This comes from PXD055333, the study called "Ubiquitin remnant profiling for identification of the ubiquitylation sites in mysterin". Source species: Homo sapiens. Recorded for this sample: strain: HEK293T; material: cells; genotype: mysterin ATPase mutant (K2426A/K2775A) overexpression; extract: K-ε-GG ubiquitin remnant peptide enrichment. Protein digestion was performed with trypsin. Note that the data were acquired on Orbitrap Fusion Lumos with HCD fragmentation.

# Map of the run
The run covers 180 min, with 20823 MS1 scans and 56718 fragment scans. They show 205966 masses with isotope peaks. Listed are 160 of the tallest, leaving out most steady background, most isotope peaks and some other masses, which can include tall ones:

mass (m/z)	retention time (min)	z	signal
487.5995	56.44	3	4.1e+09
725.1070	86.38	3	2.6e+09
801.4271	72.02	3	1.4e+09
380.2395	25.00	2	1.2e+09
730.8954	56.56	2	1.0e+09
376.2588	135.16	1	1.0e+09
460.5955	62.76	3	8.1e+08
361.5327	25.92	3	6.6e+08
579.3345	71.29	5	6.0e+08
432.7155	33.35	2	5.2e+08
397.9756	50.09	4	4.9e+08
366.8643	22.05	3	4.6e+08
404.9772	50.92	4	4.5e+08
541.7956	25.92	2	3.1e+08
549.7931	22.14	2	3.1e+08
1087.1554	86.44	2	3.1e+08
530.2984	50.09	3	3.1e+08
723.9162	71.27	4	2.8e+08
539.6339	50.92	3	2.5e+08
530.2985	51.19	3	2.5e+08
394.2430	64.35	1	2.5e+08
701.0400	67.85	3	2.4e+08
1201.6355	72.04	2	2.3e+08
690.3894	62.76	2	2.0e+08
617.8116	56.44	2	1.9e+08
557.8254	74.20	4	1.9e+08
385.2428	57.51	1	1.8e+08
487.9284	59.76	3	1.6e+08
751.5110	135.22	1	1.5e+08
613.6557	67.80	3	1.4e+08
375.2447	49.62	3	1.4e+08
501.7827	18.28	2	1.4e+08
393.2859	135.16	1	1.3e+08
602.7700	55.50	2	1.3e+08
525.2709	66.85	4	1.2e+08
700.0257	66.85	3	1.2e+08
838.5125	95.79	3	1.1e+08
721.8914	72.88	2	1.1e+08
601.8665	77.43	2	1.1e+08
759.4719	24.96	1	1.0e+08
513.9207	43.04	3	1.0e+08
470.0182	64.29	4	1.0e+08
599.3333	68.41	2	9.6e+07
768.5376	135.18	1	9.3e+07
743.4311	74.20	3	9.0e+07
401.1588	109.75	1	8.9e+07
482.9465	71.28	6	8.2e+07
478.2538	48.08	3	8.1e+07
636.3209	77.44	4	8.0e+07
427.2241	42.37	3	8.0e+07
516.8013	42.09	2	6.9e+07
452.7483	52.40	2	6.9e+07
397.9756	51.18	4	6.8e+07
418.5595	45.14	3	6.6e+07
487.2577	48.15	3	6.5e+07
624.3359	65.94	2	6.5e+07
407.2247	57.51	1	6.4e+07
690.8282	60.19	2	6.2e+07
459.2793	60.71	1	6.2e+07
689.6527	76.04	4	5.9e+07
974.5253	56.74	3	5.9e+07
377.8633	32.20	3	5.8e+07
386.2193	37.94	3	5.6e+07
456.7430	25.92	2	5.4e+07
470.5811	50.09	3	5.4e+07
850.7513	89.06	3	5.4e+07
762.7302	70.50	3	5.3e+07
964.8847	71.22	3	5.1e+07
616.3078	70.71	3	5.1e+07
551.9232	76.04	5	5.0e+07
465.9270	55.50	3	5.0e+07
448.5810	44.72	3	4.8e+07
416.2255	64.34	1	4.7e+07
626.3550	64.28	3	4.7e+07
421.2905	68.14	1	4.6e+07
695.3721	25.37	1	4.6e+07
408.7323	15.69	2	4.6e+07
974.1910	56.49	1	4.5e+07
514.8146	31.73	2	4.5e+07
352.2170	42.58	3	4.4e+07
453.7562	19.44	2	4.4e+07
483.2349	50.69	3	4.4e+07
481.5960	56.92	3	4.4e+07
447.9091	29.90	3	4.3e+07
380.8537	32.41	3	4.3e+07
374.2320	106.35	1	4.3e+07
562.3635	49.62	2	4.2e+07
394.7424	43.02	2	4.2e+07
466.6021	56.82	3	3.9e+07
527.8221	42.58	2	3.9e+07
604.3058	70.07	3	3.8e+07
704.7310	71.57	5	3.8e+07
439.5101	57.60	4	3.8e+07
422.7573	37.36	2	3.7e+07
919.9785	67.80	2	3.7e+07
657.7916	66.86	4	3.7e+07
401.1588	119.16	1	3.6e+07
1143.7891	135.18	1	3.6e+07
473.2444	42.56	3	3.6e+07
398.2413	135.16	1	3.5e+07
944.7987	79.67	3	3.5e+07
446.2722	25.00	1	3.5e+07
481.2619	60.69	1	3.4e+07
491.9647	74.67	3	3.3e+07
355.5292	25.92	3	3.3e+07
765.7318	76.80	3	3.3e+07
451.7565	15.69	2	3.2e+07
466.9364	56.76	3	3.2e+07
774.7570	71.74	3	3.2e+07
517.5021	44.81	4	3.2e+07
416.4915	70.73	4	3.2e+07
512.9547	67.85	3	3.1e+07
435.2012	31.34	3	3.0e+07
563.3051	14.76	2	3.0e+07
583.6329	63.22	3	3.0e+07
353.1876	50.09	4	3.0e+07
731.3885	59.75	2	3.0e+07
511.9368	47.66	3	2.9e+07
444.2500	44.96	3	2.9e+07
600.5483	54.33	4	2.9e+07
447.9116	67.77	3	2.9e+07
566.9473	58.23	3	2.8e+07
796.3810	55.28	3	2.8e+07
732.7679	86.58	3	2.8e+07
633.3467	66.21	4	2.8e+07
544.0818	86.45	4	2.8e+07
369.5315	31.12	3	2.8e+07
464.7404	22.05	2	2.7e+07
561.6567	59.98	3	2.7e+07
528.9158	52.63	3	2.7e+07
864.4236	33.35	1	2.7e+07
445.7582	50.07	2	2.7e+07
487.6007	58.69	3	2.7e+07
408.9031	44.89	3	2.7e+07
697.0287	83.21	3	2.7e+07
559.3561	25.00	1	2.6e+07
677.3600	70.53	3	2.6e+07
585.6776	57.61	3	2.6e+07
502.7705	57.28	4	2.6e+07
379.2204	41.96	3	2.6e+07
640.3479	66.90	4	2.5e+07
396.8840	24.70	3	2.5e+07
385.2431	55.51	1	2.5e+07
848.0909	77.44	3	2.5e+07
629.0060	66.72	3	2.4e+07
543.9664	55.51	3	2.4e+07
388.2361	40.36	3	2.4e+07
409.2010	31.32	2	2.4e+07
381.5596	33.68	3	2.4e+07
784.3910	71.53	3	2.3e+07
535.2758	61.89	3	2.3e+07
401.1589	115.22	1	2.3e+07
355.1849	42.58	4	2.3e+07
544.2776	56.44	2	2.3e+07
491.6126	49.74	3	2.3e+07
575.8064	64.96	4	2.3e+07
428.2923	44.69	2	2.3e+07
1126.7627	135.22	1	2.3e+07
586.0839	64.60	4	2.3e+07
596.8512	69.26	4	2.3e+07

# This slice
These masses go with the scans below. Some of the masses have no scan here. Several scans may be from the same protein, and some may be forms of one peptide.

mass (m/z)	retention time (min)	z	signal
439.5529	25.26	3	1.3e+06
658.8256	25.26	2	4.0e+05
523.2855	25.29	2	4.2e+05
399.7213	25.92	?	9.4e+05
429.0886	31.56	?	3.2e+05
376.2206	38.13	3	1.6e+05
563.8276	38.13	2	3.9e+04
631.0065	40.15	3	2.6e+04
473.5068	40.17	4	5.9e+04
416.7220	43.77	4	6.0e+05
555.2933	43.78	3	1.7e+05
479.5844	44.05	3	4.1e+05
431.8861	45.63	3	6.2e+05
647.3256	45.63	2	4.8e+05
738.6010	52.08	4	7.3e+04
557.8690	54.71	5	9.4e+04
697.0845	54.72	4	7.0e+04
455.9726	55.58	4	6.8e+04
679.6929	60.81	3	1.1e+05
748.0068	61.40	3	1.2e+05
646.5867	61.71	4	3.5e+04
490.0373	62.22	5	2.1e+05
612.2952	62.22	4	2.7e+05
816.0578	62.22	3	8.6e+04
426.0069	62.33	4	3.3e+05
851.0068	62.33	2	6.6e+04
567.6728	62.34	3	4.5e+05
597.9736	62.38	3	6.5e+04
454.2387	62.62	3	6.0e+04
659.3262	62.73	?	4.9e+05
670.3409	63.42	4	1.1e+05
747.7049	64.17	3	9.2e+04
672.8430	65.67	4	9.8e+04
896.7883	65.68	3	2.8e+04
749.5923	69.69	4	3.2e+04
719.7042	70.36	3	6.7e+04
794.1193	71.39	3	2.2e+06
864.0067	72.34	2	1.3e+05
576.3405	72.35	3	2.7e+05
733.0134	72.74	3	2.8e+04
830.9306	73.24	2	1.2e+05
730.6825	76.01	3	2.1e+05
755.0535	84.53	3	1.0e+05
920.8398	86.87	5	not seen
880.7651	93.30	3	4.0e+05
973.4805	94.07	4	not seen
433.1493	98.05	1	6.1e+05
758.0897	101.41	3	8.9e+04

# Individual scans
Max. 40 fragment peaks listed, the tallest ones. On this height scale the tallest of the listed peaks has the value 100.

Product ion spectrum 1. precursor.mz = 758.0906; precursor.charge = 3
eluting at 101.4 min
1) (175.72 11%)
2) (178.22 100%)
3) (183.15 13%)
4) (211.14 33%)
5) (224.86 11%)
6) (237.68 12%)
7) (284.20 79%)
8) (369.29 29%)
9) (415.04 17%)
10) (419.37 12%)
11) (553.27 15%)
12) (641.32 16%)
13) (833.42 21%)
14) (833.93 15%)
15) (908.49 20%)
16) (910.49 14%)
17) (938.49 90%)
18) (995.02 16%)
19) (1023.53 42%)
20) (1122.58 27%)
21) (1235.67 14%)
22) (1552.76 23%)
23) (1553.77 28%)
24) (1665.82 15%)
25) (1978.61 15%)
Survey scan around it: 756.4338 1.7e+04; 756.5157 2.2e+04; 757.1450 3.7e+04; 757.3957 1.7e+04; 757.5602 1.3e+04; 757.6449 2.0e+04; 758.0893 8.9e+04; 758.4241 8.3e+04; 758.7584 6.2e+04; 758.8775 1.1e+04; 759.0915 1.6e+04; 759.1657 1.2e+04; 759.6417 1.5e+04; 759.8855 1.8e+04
Marked peaks:
553.27 y4
908.49 y6
1023.53 y7
1122.58 y8
1235.67 y9
1552.76 y12
1665.82 y13
833.42 y13^2+
938.49 y15^2+
995.02 y16^2+
284.20 b3
183.15 int IP-CO
211.14 int IP
1553.77 y12 iso1
First choice: LGLIPLISDDIVDK(+114.04)LQYSR
Conf.: secure
Protein: DNA-directed RNA polymerase II subunit RPB3 (POLR2C, P19387)

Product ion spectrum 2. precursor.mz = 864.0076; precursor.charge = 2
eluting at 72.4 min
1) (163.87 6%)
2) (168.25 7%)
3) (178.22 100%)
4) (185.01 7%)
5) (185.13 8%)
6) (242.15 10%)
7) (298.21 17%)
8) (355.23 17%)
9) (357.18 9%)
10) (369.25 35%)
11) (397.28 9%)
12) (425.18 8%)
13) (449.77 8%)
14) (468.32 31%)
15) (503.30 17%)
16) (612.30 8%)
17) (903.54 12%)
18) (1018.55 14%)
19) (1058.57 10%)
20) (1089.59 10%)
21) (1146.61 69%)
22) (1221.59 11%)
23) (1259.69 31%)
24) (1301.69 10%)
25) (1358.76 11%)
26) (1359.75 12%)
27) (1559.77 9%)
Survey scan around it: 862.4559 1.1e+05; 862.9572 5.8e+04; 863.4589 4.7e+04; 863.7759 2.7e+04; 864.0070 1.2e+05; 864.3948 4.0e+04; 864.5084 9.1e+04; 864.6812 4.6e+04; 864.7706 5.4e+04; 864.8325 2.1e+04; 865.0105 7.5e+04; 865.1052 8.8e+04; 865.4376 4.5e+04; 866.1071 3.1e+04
Marked peaks:
503.30 y3
903.54 y7
1018.55 y8
1089.59 y9
1146.61 y10
1259.69 y11
1358.76 y12
185.13 b2
298.21 b3
369.25 b4
468.32 b5
242.15 int IGA
First choice: ALLAVIGADSVTLK(+114.04)NK
Conf.: probable
Protein: U3 small nucleolar RNA-associated protein 6 homolog (UTP6, Q9NYH9)

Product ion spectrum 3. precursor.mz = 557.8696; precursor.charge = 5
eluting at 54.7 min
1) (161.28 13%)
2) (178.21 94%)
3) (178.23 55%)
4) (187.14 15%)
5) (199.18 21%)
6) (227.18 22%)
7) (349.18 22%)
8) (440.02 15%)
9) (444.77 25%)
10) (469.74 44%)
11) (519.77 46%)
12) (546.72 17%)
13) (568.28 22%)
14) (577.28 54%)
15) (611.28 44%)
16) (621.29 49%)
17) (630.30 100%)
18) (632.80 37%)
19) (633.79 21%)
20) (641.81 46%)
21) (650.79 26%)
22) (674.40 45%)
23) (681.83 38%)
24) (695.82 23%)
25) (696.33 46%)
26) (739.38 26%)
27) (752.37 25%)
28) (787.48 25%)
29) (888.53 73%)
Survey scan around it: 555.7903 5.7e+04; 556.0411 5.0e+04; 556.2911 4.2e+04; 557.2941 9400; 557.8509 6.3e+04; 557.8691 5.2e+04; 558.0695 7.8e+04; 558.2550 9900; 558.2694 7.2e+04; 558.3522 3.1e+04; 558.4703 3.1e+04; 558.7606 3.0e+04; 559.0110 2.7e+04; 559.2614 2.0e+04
Marked peaks:
349.18 y3
611.28 y5
739.38 y6
519.77 y8^2+
577.28 y9^2+
641.81 y10^2+
469.74 b8^2+
630.30 b11^2+
695.82 b12^2+
752.37 b13^2+
568.28 y9-H2O^2+
632.80 y10-H2O^2+
621.29 b11-H2O^2+
First choice: RGQTC(+57.02)VVHYTGMLEDGK(+114.04)KFDSSR
Conf.: probable
Protein: Peptidyl-prolyl cis-trans isomerase FKBP1A (FKBP1A, P62942)

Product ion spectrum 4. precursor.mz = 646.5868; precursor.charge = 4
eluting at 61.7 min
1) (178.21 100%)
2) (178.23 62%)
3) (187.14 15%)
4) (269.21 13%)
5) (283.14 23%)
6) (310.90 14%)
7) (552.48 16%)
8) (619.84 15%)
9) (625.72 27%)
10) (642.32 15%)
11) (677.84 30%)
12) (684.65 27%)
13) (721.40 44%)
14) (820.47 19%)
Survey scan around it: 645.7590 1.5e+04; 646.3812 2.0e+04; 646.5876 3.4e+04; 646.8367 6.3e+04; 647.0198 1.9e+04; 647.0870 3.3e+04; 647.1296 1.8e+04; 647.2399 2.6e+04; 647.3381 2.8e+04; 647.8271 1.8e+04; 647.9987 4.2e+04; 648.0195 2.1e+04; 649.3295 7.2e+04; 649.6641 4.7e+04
Marked peaks:
721.40 y6
820.47 y7
642.32 y11^2+
677.84 y12^2+
283.14 a2
First choice: YFQHLLGK(+114.04)QADNPHVALYQAR
Conf.: uncertain
Protein: Hypoxia up-regulated protein 1 (HYOU1, Q9Y4L1), if the peptide is right

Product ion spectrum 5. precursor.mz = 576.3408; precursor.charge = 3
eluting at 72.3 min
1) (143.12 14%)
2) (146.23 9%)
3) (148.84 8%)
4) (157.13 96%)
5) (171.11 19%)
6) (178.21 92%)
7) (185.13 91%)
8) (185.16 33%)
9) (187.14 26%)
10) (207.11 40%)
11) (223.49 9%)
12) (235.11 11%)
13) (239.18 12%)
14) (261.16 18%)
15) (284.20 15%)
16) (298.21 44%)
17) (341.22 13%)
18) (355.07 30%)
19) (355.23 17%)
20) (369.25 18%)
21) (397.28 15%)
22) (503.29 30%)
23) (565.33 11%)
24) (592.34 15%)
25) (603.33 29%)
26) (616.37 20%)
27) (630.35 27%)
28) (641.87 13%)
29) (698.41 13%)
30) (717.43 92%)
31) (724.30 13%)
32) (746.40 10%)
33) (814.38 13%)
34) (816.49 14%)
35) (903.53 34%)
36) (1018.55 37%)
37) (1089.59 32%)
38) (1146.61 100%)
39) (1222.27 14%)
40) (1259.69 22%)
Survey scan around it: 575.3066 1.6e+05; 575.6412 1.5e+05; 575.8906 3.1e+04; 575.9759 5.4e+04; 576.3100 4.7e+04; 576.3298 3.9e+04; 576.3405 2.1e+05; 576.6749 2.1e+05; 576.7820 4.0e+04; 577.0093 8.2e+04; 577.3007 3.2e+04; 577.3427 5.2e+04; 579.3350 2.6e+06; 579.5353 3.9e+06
Same neutral mass as scan 2, in a different charge state and at about the same time. Shared peaks include scan 2's b3, b4, y3, y7, y8, y9, y10 and y11.
Marked peaks:
261.16 y2
503.29 y3
717.43 y5
816.49 y6
903.53 y7
1018.55 y8
1089.59 y9
1146.61 y10
1259.69 y11
630.35 y11^2+
185.13 b2
298.21 b3
369.25 b4
157.13 a2
143.12 int AV-CO
171.11 int AV
284.20 int LAV
341.22 int AVIG
397.28 int LLAV
First choice: ALLAVIGADSVTLK(+114.04)NK
Conf.: secure
Protein: U3 small nucleolar RNA-associated protein 6 homolog (UTP6, Q9NYH9)

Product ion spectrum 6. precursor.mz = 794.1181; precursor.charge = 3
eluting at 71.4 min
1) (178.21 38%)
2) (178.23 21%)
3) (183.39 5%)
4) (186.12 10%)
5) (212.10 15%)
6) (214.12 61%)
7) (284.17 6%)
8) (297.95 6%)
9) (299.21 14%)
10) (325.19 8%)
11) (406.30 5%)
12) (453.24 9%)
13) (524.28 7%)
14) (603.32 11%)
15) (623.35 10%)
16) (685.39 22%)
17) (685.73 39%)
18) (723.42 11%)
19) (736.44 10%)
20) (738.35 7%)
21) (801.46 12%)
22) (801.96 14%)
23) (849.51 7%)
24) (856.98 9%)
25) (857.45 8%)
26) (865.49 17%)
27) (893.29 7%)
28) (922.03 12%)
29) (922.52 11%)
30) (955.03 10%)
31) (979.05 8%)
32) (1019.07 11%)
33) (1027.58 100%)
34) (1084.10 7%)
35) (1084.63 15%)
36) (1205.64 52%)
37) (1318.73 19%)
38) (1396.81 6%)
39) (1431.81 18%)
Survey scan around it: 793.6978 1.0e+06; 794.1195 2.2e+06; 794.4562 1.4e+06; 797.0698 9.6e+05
Marked peaks:
623.35 y4
736.44 y5
1027.58 y8
685.39 y12^2+
First choice: KKYHILVEGDGIPPPIK(+114.04)SFK
Conf.: outside chance
Next best: KKYHILVEGDGIPPPIKSFK(+114.04), outside chance
Protein: Probable ATP-dependent RNA helicase DDX41 (DDX41, Q9UJV9), if the peptide is right

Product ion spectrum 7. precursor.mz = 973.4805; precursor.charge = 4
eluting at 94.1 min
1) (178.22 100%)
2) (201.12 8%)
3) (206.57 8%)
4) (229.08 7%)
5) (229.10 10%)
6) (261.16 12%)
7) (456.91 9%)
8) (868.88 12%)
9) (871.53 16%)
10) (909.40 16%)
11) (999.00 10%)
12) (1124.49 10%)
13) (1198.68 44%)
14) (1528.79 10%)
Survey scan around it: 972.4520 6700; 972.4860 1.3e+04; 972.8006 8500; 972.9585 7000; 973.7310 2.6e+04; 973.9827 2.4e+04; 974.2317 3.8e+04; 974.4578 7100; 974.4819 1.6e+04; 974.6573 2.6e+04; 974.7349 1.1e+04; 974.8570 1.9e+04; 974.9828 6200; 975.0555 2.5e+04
Marked peaks: no assignments
First choice: no peptide assigned

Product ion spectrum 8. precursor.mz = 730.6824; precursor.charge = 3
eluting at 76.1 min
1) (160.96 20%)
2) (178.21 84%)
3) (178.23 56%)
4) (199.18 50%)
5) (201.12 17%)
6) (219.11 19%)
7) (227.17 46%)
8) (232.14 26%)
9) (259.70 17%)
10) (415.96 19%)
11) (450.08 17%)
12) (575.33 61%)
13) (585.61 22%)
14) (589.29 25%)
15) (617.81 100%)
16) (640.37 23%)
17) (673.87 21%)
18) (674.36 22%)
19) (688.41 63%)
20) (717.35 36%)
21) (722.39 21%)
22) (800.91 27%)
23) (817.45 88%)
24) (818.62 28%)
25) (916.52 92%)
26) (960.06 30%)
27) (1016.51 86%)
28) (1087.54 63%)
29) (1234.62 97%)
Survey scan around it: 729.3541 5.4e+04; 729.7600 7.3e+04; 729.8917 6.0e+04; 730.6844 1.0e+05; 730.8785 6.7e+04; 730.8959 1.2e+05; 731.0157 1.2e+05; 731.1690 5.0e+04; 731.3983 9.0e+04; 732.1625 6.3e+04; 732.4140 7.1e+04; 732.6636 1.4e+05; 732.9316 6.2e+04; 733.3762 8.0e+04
Marked peaks:
575.33 y4
688.41 y5
817.45 y6
916.52 y7
201.12 b2
First choice: ISFGTDYGC(+57.02)C(+57.02)IVELGK(+114.04)TR
Conf.: probable
Protein: Exosome complex component RRP45 (EXOSC9, Q06265)

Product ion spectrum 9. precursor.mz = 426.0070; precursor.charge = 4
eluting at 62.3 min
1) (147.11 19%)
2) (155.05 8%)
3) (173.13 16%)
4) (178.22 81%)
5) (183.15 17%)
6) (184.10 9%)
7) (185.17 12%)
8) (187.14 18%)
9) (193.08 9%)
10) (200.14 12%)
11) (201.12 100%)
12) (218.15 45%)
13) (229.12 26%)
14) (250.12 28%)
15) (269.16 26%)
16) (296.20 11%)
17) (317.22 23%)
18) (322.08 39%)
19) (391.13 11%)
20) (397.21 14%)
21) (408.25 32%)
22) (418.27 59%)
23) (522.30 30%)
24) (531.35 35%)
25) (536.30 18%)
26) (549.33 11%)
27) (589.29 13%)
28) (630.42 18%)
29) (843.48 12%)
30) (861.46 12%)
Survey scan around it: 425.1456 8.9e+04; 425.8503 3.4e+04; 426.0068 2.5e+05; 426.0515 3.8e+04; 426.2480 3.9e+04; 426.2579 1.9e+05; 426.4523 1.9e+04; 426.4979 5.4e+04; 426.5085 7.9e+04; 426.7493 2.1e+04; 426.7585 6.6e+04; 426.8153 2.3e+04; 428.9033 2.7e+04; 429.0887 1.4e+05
Marked peaks:
147.11 y1
218.15 y2
317.22 y3
418.27 y4
531.35 y5
630.42 y6
229.12 b2
861.46 b7
536.30 b9^2+
200.14 y2-H2O
201.12 a2
First choice: DIVHK(+114.04)PGPIVLTVAK
Conf.: secure
Protein: Segment polarity protein dishevelled homolog DVL-2 (DVL2, O14641)

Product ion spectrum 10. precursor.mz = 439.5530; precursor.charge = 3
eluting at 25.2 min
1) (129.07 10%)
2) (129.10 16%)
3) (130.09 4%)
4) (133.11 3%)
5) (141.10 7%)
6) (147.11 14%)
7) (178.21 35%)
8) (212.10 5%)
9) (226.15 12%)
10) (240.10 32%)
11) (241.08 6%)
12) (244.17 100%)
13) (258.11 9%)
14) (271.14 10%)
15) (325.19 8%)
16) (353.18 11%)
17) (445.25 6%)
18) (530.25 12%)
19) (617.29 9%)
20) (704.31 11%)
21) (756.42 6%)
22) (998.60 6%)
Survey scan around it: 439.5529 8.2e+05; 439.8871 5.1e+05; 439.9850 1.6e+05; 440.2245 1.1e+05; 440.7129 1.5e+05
Marked peaks:
147.11 y1
244.17 y2
530.25 y5
617.29 y6
704.31 y7
258.11 b2
129.10 y1-H2O
130.09 y1-NH3
226.15 y2-H2O
240.10 b2-H2O
241.08 b2-NH3
353.18 b3-H2O
First choice: EQIK(+114.04)SSGNDPK
Conf.: secure
Protein: DNA-dependent metalloprotease SPRTN (SPRTN, Q9H040)

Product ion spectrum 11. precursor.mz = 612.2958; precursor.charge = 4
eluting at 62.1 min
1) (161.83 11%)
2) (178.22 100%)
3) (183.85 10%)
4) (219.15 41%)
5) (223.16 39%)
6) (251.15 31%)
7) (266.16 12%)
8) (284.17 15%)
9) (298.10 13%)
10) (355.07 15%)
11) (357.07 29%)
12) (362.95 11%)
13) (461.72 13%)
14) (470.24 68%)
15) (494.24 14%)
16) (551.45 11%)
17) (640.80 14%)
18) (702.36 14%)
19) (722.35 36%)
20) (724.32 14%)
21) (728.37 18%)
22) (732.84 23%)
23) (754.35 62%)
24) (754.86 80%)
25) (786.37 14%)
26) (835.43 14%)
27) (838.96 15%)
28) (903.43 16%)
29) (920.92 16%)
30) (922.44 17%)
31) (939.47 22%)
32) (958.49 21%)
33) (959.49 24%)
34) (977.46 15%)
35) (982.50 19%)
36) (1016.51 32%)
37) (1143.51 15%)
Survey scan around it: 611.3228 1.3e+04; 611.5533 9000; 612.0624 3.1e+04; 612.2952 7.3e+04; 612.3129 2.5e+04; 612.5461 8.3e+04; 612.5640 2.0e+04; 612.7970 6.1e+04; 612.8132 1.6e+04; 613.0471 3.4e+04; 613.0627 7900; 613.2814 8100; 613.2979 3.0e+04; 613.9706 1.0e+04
Marked peaks:
284.17 y2
728.37 y5
939.47 y7
470.24 y7^2+
732.84 y11^2+
251.15 b2
494.24 b4
722.35 b6
835.43 b7
982.50 b8
754.35 b12^2+
266.16 y2-H2O
922.44 y7-NH3
461.72 y7-NH3^2+
724.32 y11-NH3^2+
223.16 a2
298.10 int HC(+57.02)
754.86 b12^2+ iso1
First choice: HLNEIDLFHC(+57.02)IDPNDSK(+114.04)HK
Conf.: probable
Protein: Prostaglandin E synthase 3 (PTGES3, Q15185)

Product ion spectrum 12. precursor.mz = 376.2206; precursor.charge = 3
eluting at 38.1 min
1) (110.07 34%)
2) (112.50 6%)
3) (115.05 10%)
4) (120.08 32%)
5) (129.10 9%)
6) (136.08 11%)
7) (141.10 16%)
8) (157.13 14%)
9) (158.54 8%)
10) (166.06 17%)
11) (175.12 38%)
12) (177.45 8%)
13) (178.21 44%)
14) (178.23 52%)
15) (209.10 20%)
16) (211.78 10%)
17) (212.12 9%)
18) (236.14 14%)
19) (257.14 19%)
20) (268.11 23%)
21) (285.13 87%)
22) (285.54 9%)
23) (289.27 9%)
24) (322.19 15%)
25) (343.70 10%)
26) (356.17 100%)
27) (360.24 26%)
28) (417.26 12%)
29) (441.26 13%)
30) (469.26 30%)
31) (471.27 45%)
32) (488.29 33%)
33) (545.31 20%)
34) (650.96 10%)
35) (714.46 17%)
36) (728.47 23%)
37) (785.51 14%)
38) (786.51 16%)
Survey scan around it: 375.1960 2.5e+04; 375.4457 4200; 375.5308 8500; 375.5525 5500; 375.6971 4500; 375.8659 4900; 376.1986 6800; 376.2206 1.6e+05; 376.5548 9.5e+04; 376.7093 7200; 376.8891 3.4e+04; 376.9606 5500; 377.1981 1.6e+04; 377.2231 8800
Marked peaks:
175.12 y1
417.26 y2
545.31 y3
285.13 b2
356.17 b3
469.26 b4
257.14 a2
209.10 int HA
322.19 int HAL
110.07 immonium H
120.08 immonium F
First choice: FHALIQK(+114.04)R
Conf.: secure
Protein: Ubiquitin carboxyl-terminal hydrolase MINDY-3 (MINDY3, Q9H8M7)

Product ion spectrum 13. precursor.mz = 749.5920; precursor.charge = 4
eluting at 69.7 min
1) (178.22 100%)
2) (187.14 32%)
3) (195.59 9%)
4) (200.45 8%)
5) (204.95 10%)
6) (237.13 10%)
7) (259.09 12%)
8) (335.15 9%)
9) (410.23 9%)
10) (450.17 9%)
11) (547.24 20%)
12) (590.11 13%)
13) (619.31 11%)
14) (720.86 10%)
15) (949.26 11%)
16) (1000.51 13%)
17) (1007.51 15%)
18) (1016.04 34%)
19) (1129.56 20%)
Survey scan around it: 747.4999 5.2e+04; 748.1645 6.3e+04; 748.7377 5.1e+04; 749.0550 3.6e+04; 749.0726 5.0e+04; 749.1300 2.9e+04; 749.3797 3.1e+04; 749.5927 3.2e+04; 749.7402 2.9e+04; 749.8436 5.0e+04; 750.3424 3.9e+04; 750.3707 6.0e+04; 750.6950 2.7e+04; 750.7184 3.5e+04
Marked peaks:
1129.56 y8
259.09 b2
720.86 y11-NH3^2+
First choice: EEEEAFASSQSSQGAQSLTFSK(+114.04)FEEK
Conf.: uncertain
Next best: EEEEAFASSQSSQGAQSLTFSKFEEK(+114.04), outside chance
Protein: Rab5 GDP/GTP exchange factor (RABGEF1, Q9UJ41), if the peptide is right

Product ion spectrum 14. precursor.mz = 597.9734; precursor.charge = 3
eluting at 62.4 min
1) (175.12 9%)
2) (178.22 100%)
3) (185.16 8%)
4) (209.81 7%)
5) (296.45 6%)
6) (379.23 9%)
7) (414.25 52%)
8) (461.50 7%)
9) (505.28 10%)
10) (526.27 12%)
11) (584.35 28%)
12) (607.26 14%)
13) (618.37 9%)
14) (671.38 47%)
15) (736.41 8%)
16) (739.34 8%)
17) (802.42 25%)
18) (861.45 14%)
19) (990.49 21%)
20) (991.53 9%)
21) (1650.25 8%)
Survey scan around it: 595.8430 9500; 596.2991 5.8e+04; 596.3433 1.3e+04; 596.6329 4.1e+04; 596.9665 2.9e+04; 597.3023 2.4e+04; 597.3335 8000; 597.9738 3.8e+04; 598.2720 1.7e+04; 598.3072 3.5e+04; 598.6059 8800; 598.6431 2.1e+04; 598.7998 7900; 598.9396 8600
Marked peaks:
175.12 y1
414.25 y4
584.35 y6
671.38 y7
802.42 y8
505.28 b3
618.37 b4
861.45 b6
990.49 b7
First choice: K(+114.04)YVLNEEMSGLPAAR
Conf.: secure
Protein: Fatty acyl-CoA reductase 1 (FAR1, Q8WVX9)

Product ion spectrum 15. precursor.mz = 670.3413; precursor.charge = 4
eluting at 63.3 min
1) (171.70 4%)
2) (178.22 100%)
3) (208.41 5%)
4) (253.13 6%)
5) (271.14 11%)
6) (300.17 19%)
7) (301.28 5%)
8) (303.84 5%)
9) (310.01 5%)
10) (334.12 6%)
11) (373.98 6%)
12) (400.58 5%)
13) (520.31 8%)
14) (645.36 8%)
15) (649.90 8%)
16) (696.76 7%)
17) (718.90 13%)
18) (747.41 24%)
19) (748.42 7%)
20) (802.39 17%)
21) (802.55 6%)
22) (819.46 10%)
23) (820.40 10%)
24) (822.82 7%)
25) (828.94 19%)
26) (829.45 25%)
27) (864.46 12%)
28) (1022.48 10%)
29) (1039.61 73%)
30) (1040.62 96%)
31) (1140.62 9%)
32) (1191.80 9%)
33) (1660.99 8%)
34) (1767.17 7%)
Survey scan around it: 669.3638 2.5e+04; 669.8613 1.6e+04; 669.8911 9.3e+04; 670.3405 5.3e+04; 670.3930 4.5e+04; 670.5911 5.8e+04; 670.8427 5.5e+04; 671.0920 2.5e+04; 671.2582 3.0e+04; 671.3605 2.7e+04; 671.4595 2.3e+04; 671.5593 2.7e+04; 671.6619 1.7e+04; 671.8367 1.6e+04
Marked peaks:
819.46 y6
718.90 y12^2+
747.41 y13^2+
828.94 y14^2+
864.46 y15^2+
820.40 b7
1022.48 b9
802.39 b7-H2O
829.45 y14^2+ iso1
First choice: IHVYGYSMAYGPAQHAISTEK(+114.04)IK
Conf.: favoured
Next best: IHVYGYSMAYGPAQHAISTEKIK(+114.04), outside chance
Protein: 14 kDa phosphohistidine phosphatase (PHPT1, Q9NRX4)

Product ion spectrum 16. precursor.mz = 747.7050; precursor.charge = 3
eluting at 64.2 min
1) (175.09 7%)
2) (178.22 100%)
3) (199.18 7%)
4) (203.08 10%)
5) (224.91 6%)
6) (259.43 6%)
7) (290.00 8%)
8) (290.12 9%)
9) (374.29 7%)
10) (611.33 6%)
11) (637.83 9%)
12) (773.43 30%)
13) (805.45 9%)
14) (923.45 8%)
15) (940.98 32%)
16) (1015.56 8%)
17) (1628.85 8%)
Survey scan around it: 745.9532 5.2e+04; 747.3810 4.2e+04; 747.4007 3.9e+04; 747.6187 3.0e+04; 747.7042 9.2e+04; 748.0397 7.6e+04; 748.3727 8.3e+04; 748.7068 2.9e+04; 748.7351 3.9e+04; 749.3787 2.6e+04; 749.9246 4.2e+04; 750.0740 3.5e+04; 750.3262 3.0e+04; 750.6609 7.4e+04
Marked peaks:
773.43 y7
1015.56 y8
940.98 y17^2+
203.08 b2
290.12 b3
175.09 a2
First choice: MASAPASYGSTTTK(+114.04)PMGLLSR
Conf.: probable
Protein: Sec1 family domain-containing protein 1 (SCFD1, Q8WVM8)

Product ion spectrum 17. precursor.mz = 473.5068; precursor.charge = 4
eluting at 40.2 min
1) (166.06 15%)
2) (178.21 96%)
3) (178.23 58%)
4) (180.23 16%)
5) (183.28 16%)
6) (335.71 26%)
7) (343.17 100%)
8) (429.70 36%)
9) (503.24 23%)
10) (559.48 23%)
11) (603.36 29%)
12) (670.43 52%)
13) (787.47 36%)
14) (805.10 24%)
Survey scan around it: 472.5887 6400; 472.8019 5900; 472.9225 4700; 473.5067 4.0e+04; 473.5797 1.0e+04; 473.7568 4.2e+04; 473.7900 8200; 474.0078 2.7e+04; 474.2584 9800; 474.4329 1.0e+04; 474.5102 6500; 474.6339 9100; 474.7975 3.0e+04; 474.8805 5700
Marked peaks:
603.36 y4
787.47 y6
343.17 b3
429.70 b8^2+
503.24 b9^2+
First choice: ARDPHSGHFVALK(+114.04)SVR
Conf.: probable
Protein: Cyclin-dependent kinase 4 (CDK4, P11802)

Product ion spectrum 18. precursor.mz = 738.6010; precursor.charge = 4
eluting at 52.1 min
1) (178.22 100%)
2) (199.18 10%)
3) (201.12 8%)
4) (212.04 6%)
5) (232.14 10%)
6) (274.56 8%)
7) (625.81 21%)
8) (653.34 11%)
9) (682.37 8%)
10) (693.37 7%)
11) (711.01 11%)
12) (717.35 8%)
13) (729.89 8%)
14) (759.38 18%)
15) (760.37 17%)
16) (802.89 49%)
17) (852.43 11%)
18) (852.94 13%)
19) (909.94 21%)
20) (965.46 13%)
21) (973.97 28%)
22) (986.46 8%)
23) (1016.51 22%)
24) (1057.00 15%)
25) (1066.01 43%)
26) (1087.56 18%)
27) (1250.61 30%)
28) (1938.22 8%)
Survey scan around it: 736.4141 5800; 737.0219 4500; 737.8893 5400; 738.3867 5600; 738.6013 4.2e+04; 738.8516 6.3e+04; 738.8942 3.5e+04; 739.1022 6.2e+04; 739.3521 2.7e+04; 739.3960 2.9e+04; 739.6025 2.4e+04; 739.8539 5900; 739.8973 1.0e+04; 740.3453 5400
Marked peaks:
759.38 y12^2+
802.89 y13^2+
852.43 y14^2+
909.94 y15^2+
973.97 y16^2+
1066.01 y18^2+
711.01 y18^3+
201.12 b2
965.46 y16-NH3^2+
1057.00 y18-H2O^2+
First choice: VTESASVM(+15.99)PSQDVSGSEDTFPNK(+114.04)RPR
Conf.: probable
Protein: DNA-dependent metalloprotease SPRTN (SPRTN, Q9H040)

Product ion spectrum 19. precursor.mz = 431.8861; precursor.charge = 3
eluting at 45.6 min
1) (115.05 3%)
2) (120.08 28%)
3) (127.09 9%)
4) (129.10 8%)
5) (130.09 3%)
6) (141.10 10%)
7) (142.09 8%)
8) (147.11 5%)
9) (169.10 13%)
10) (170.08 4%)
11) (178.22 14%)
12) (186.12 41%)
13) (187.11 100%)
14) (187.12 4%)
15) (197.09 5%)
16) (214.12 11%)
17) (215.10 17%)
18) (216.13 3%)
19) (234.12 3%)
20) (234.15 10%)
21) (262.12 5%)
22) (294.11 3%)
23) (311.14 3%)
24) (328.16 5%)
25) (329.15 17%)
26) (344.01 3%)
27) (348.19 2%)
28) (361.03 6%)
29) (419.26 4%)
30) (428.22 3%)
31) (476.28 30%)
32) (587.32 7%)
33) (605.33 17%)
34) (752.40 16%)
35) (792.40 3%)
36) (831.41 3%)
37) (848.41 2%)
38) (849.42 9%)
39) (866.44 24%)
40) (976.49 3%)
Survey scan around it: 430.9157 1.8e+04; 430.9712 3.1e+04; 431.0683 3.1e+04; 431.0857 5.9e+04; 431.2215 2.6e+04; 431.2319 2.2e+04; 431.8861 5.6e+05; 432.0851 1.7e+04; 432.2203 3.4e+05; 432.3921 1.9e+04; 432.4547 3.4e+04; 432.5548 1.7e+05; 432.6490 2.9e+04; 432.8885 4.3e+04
Marked peaks:
147.11 y1
234.15 y2
476.28 y3
605.33 y4
752.40 y5
866.44 y6
215.10 b2
329.15 b3
428.22 b4
129.10 y1-H2O
130.09 y1-NH3
216.13 y2-H2O
587.32 y4-H2O
849.42 y6-NH3
197.09 b2-H2O
311.14 b3-H2O
187.11 a2
186.12 int VN-CO
214.12 int VN
234.12 int NF-CO
262.12 int NF
328.16 int NVN
120.08 immonium F
187.12 int VN-CO iso1
First choice: DVNVNFEK(+114.04)SK
Conf.: secure
Protein: Prostaglandin E synthase 3 (PTGES3, Q15185)

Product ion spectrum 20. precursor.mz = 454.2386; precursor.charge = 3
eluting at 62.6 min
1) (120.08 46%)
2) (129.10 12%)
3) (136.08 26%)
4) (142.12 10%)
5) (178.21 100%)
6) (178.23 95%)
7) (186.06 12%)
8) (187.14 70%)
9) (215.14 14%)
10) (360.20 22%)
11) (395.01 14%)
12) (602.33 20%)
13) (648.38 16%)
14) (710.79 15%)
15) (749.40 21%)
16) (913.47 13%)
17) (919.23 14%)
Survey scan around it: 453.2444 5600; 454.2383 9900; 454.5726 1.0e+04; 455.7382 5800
Marked peaks:
360.20 y3
602.33 y4
749.40 y5
215.14 b2
187.14 a2
120.08 immonium F
136.08 immonium Y
First choice: TIFSYFK(+114.04)GQR
Conf.: probable
Protein: Probable ATP-dependent RNA helicase DDX41 (DDX41, Q9UJV9)

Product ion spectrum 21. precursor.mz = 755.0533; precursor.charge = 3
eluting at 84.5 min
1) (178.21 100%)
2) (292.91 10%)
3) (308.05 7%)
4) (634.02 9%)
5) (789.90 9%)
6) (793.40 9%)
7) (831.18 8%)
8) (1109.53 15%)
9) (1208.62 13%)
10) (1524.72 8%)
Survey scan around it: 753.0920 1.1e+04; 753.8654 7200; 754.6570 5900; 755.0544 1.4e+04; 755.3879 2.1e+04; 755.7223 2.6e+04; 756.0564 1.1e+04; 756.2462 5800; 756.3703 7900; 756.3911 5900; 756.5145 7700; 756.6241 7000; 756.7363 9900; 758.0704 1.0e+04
Marked peaks:
1109.53 y8
1208.62 y9
789.90 y12^2+
First choice: AGAASLDVIQEVEYVK(+114.04)EEAK
Conf.: uncertain
Next best: AGAASLDVIQEVEYVKEEAK(+114.04), outside chance
Protein: Probable ATP-dependent RNA helicase DDX41 (DDX41, Q9UJV9), if the peptide is right

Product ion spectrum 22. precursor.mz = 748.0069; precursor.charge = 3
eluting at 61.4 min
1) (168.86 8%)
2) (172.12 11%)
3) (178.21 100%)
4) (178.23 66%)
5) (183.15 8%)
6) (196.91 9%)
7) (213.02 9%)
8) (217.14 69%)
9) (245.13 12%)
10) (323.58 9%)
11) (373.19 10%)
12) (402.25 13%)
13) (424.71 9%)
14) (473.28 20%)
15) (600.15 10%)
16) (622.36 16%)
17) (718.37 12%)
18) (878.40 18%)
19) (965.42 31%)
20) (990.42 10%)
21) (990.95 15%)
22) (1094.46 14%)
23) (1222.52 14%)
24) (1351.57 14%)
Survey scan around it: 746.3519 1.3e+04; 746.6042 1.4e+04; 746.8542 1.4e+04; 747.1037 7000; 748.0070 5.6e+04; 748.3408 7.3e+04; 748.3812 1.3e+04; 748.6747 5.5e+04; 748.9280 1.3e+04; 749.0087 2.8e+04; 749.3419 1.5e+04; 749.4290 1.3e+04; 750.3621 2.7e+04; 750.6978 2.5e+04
Marked peaks:
402.25 y3
473.28 y4
718.37 y6
878.40 y7
965.42 y8
1094.46 y9
1222.52 y10
1351.57 y11
245.13 b2
373.19 b3
217.14 a2
First choice: MIQFEK(+114.04)EQESC(+57.02)NMANIR
Conf.: secure
Protein: U3 small nucleolar RNA-associated protein 6 homolog (UTP6, Q9NYH9)

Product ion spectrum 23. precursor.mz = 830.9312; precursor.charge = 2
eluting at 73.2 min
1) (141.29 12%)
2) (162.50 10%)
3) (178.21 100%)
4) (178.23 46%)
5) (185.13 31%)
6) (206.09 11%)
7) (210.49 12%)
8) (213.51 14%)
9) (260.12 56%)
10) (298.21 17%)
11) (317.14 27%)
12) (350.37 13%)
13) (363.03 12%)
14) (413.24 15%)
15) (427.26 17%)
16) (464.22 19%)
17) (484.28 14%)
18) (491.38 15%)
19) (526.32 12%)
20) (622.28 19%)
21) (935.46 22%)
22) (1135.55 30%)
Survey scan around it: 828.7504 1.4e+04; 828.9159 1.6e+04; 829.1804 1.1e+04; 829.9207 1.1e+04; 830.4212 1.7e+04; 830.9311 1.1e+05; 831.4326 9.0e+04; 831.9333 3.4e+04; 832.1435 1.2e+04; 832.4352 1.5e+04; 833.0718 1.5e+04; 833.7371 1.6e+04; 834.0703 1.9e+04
Marked peaks:
260.12 y3
317.14 y4
464.22 y5
622.28 y7
935.46 y9
1135.55 y11
185.13 b2
298.21 b3
427.26 b4
526.32 b5
413.24 int ALEV
First choice: LALEVAEK(+114.04)AGTFGPGS
Conf.: secure
Protein: Trafficking protein particle complex subunit 4 (TRAPPC4, Q9Y296)

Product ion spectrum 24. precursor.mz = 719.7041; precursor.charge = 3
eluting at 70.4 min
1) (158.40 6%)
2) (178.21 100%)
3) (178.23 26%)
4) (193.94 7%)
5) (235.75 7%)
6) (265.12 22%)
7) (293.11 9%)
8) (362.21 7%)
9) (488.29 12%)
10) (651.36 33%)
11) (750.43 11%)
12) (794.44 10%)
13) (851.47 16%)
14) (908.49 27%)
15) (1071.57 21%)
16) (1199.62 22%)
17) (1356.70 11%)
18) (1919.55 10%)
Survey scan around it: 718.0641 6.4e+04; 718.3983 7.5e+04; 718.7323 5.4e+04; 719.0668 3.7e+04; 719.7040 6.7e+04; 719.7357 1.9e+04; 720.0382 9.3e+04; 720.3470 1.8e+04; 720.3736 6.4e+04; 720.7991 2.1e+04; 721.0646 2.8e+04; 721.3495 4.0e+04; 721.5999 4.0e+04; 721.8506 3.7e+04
Marked peaks:
488.29 y3
651.36 y4
750.43 y5
851.47 y6
908.49 y7
1071.57 y8
1199.62 y10
293.11 b2
265.12 a2
First choice: YEPVAEIGVGAYGTVYK(+114.04)AR
Conf.: probable
Protein: Cyclin-dependent kinase 4 (CDK4, P11802)

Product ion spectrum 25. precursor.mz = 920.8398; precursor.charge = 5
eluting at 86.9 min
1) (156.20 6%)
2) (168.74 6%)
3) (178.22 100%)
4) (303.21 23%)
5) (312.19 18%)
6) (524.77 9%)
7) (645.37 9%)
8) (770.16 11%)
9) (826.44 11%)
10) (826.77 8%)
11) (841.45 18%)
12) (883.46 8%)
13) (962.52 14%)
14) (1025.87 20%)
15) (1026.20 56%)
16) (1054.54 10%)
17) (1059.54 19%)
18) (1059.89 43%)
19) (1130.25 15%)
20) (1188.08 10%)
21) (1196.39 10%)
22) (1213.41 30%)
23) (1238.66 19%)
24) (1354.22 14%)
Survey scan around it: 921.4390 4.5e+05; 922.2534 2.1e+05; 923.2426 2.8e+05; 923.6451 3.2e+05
Marked peaks:
303.21 y2
645.37 y5
841.45 y15^2+
962.52 y16^2+
1238.66 y21^2+
1025.87 y26^3+
1059.54 y27^3+
1213.41 b11
1196.39 b11-NH3
312.19 int PIT
1026.20 y26^3+ iso1
1059.89 y27^3+ iso1
First choice: ASGDYDNDC(+57.02)TNPITPLC(+57.02)TQPDQVIK(+114.04)GGASIIQC(+57.02)HILNDKR isolated at M+1
Conf.: uncertain
Protein: WD repeat-containing protein 48 (WDR48, Q8TAF3), if the peptide is right

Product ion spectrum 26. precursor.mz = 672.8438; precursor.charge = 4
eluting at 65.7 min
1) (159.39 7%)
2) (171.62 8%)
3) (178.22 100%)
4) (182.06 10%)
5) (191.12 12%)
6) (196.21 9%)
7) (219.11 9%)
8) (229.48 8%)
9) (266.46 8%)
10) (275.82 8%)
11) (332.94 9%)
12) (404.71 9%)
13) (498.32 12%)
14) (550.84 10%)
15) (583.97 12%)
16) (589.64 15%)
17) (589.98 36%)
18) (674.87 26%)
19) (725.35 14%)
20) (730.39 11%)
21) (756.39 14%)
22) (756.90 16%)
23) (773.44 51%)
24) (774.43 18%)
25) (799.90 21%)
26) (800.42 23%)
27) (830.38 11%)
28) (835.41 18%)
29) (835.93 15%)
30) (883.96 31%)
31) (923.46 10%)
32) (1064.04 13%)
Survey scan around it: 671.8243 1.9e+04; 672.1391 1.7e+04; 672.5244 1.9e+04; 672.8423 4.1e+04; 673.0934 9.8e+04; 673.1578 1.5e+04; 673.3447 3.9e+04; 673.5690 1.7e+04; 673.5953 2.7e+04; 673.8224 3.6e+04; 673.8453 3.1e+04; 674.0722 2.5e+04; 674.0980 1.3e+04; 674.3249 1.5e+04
Marked peaks:
773.44 y7
674.87 y13^2+
756.39 y14^2+
883.96 y17^2+
589.64 y17^3+
1064.04 y21^2+
219.11 b2
191.12 a2
First choice: AFTK(+114.04)MASAPASYGSTTTKPMGLLSR
Conf.: probable
Protein: Sec1 family domain-containing protein 1 (SCFD1, Q8WVM8)

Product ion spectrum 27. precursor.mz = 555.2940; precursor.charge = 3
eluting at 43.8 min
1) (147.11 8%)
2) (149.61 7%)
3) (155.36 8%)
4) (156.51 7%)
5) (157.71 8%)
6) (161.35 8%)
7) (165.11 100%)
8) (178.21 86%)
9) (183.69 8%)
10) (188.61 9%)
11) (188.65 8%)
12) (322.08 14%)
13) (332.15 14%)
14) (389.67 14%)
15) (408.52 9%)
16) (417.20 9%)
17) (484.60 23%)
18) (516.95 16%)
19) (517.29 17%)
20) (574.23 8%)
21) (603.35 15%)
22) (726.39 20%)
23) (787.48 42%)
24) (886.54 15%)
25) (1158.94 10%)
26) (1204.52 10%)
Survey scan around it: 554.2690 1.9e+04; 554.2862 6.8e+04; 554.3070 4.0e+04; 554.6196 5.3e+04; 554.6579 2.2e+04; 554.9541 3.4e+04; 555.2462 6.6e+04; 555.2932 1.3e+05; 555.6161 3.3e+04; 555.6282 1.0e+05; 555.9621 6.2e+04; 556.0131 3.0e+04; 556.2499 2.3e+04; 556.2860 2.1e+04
Relative to scan 17, this peptide measures about 227.14 Da lighter. Recurring here: that scan's y4 and y6. Shifted by that mass, divided by the ion's charge: that scan's b9^2+ to 389.67 (b7^2+ here).
Marked peaks:
603.35 y4
787.48 y6
886.54 y7
726.39 y12^2+
516.95 y13^3+
389.67 b7^2+
First choice: DPHSGHFVALK(+114.04)SVR
Conf.: probable
Protein: Cyclin-dependent kinase 4 (CDK4, P11802)

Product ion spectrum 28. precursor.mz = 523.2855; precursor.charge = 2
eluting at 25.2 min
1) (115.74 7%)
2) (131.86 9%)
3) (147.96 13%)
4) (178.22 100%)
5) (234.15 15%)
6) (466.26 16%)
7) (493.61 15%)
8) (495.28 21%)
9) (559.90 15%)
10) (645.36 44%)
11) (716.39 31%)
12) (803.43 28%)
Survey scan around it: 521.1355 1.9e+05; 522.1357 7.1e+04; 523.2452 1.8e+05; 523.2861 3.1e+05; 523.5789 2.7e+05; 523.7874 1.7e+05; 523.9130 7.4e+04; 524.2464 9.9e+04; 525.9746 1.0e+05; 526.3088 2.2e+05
Marked peaks:
645.36 y7
716.39 y8
803.43 y9
First choice: K(+114.04)SAPSTGGVK
Conf.: probable
Protein: Histone H3.3 (H3-3A, P84243)

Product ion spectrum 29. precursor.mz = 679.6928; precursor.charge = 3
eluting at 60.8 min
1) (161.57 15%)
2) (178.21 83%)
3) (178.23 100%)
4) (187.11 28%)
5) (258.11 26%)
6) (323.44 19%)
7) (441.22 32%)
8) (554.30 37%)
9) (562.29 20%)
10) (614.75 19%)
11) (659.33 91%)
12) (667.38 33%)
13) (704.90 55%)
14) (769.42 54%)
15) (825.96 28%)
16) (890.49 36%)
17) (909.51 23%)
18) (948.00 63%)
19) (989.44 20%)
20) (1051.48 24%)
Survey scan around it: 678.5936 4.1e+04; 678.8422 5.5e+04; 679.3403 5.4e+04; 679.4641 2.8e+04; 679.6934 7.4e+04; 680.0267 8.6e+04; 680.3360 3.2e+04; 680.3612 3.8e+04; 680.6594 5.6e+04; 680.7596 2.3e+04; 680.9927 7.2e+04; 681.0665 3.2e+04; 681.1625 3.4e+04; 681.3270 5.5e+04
Marked peaks:
441.22 y3
554.30 y4
667.38 y5
909.51 y7
704.90 y10^2+
769.42 y11^2+
825.96 y12^2+
890.49 y13^2+
948.00 y14^2+
258.11 b3
First choice: AADEIEK(+114.04)EKELLIHER
Conf.: favoured
Next best: AADEIEKEK(+114.04)ELLIHER, outside chance
Protein: Ubiquitin thioesterase otulin (OTULIN, Q96BN8)

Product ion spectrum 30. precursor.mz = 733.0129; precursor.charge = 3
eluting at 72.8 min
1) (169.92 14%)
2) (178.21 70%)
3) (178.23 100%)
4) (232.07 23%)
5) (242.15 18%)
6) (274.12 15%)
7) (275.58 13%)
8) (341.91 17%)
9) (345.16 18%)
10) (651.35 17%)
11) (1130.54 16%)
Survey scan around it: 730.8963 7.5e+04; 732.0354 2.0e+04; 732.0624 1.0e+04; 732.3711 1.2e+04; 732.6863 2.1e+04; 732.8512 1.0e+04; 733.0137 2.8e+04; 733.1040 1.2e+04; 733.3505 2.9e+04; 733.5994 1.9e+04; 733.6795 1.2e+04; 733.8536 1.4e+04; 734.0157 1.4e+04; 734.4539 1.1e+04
Marked peaks:
232.07 b2
345.16 b3
1130.54 y8-H2O
First choice: C(+57.02)ALC(+57.02)IGGMSVK(+114.04)EQMETIR
Conf.: uncertain
Protein: Probable ATP-dependent RNA helicase DDX41 (DDX41, Q9UJV9), if the peptide is right

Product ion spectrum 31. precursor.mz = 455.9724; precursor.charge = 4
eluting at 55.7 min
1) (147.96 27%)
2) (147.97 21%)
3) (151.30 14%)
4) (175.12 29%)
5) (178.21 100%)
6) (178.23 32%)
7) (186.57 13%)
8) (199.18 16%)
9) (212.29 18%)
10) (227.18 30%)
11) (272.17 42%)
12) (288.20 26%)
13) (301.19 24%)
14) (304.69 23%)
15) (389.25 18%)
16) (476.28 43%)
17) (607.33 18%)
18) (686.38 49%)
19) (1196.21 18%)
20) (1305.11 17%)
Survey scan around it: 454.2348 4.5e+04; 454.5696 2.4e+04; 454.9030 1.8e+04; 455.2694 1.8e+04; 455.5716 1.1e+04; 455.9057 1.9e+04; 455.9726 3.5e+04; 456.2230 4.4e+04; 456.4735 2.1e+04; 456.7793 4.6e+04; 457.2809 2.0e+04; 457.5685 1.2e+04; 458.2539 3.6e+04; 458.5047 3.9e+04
Marked peaks:
175.12 y1
288.20 y2
389.25 y3
476.28 y4
607.33 y5
First choice: VWNAHK(+114.04)GFC(+57.02)MSTLR
Conf.: probable
Protein: WD repeat-containing protein 48 (WDR48, Q8TAF3)

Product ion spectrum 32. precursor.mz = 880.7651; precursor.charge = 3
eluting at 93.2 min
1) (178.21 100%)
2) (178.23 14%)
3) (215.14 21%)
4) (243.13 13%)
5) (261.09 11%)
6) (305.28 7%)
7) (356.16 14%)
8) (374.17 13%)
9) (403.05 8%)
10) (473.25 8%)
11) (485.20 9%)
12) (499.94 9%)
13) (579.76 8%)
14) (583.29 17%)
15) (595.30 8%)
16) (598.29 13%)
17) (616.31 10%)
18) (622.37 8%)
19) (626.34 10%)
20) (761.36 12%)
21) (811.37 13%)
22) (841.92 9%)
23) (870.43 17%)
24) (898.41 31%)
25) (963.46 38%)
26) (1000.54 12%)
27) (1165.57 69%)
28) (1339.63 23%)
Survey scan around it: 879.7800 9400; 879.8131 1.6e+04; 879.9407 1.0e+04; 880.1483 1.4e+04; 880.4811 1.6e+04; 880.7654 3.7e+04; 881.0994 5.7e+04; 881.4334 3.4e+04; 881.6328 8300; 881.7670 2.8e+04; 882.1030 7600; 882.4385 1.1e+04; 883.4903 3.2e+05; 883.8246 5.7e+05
Marked peaks:
595.30 y4
811.37 y6
898.41 y7
1165.57 y10
583.29 y10^2+
1339.63 y12
841.92 y14^2+
870.43 y15^2+
963.46 y16^2+
243.13 b2
374.17 b3
616.31 b5
356.16 b3-H2O
485.20 b4-H2O
598.29 b5-H2O
215.14 a2
261.09 int ME
First choice: ELMELVWGTK(+114.04)SSPGLSDTIFC(+57.02)R
Conf.: secure
Protein: Ubiquitin carboxyl-terminal hydrolase MINDY-3 (MINDY3, Q9H8M7)

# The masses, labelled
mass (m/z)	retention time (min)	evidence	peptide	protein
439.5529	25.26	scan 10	EQIK(+114.04)SSGNDPK	SPRTN
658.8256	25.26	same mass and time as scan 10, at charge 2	EQIK(+114.04)SSGNDPK	SPRTN
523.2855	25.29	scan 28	K(+114.04)SAPSTGGVK	H3-3A
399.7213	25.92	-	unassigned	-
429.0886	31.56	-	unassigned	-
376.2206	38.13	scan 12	FHALIQK(+114.04)R	MINDY3
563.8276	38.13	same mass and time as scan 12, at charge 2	FHALIQK(+114.04)R	MINDY3
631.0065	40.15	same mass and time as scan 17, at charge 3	ARDPHSGHFVALK(+114.04)SVR	CDK4
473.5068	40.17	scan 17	ARDPHSGHFVALK(+114.04)SVR	CDK4
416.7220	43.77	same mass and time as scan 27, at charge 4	DPHSGHFVALK(+114.04)SVR	CDK4
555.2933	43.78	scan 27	DPHSGHFVALK(+114.04)SVR	CDK4
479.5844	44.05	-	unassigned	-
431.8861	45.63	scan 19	DVNVNFEK(+114.04)SK	PTGES3
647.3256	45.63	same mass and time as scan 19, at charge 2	DVNVNFEK(+114.04)SK	PTGES3
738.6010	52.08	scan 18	VTESASVM(+15.99)PSQDVSGSEDTFPNK(+114.04)RPR	SPRTN
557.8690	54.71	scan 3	RGQTC(+57.02)VVHYTGMLEDGK(+114.04)KFDSSR	FKBP1A
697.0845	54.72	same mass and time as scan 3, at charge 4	RGQTC(+57.02)VVHYTGMLEDGK(+114.04)KFDSSR	FKBP1A
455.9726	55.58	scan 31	VWNAHK(+114.04)GFC(+57.02)MSTLR	WDR48
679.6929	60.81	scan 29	AADEIEK(+114.04)EKELLIHER (site uncertain)	OTULIN
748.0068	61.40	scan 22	MIQFEK(+114.04)EQESC(+57.02)NMANIR	UTP6
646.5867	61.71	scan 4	YFQHLLGK(+114.04)QADNPHVALYQAR (uncertain)	HYOU1, if the peptide is right
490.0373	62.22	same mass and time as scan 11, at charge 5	HLNEIDLFHC(+57.02)IDPNDSK(+114.04)HK	PTGES3
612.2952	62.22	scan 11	HLNEIDLFHC(+57.02)IDPNDSK(+114.04)HK	PTGES3
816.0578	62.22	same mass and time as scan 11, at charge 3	HLNEIDLFHC(+57.02)IDPNDSK(+114.04)HK	PTGES3
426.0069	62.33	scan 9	DIVHK(+114.04)PGPIVLTVAK	DVL2
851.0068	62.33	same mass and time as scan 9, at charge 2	DIVHK(+114.04)PGPIVLTVAK	DVL2
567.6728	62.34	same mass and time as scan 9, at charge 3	DIVHK(+114.04)PGPIVLTVAK	DVL2
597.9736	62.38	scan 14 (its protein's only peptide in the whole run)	K(+114.04)YVLNEEMSGLPAAR	FAR1 (rests on one peptide)
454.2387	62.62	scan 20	TIFSYFK(+114.04)GQR	DDX41
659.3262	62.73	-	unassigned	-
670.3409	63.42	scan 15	IHVYGYSMAYGPAQHAISTEK(+114.04)IK (site uncertain)	PHPT1
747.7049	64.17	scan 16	MASAPASYGSTTTK(+114.04)PMGLLSR	SCFD1
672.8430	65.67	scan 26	AFTK(+114.04)MASAPASYGSTTTKPMGLLSR	SCFD1
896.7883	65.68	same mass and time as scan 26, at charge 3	AFTK(+114.04)MASAPASYGSTTTKPMGLLSR	SCFD1
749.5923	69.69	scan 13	EEEEAFASSQSSQGAQSLTFSK(+114.04)FEEK (only a guess)	RABGEF1, if the peptide is right
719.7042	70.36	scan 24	YEPVAEIGVGAYGTVYK(+114.04)AR	CDK4
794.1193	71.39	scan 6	KKYHILVEGDGIPPPIK(+114.04)SFK (only a guess)	DDX41, if the peptide is right
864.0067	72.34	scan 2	ALLAVIGADSVTLK(+114.04)NK	UTP6
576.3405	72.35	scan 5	ALLAVIGADSVTLK(+114.04)NK	UTP6
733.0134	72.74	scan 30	C(+57.02)ALC(+57.02)IGGMSVK(+114.04)EQMETIR (only a guess)	DDX41, if the peptide is right
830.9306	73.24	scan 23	LALEVAEK(+114.04)AGTFGPGS	TRAPPC4
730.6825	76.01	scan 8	ISFGTDYGC(+57.02)C(+57.02)IVELGK(+114.04)TR	EXOSC9
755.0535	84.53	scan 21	AGAASLDVIQEVEYVK(+114.04)EEAK (uncertain)	DDX41, if the peptide is right
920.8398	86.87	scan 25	ASGDYDNDC(+57.02)TNPITPLC(+57.02)TQPDQVIK(+114.04)GGASIIQC(+57.02)HILNDKR isolated at M+1 (uncertain)	WDR48, if the peptide is right
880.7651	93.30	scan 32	ELMELVWGTK(+114.04)SSPGLSDTIFC(+57.02)R	MINDY3
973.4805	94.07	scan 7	unassigned	-
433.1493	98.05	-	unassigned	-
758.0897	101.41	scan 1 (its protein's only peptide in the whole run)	LGLIPLISDDIVDK(+114.04)LQYSR	POLR2C (rests on one peptide)

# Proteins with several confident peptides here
- Scans 2, 5 and 22: 2 peptides of U3 small nucleolar RNA-associated protein 6 homolog (UTP6, Q9NYH9). These scans cover residues 464-479 and 514-530 of its 597 residues.
- Scans 10 and 18: 2 peptides of DNA-dependent metalloprotease SPRTN (SPRTN, Q9H040). These scans cover residues 385-410 and 425-435 of its 489 residues.
- Scans 11 and 19: 2 peptides of Prostaglandin E synthase 3 (PTGES3, Q15185). These scans cover residues 26-35 and 49-67 of its 160 residues.
- Scans 12 and 32: 2 peptides of Ubiquitin carboxyl-terminal hydrolase MINDY-3 (MINDY3, Q9H8M7). These scans cover residues 7-28 and 149-156 of its 445 residues.
- Scans 16 and 26: 2 peptides of Sec1 family domain-containing protein 1 (SCFD1, Q8WVM8). These scans cover residues 498-522 of its 642 residues.
- Scans 17, 24 and 27: 3 peptides of Cyclin-dependent kinase 4 (CDK4, P11802). These scans cover residues 6-38 of its 303 residues.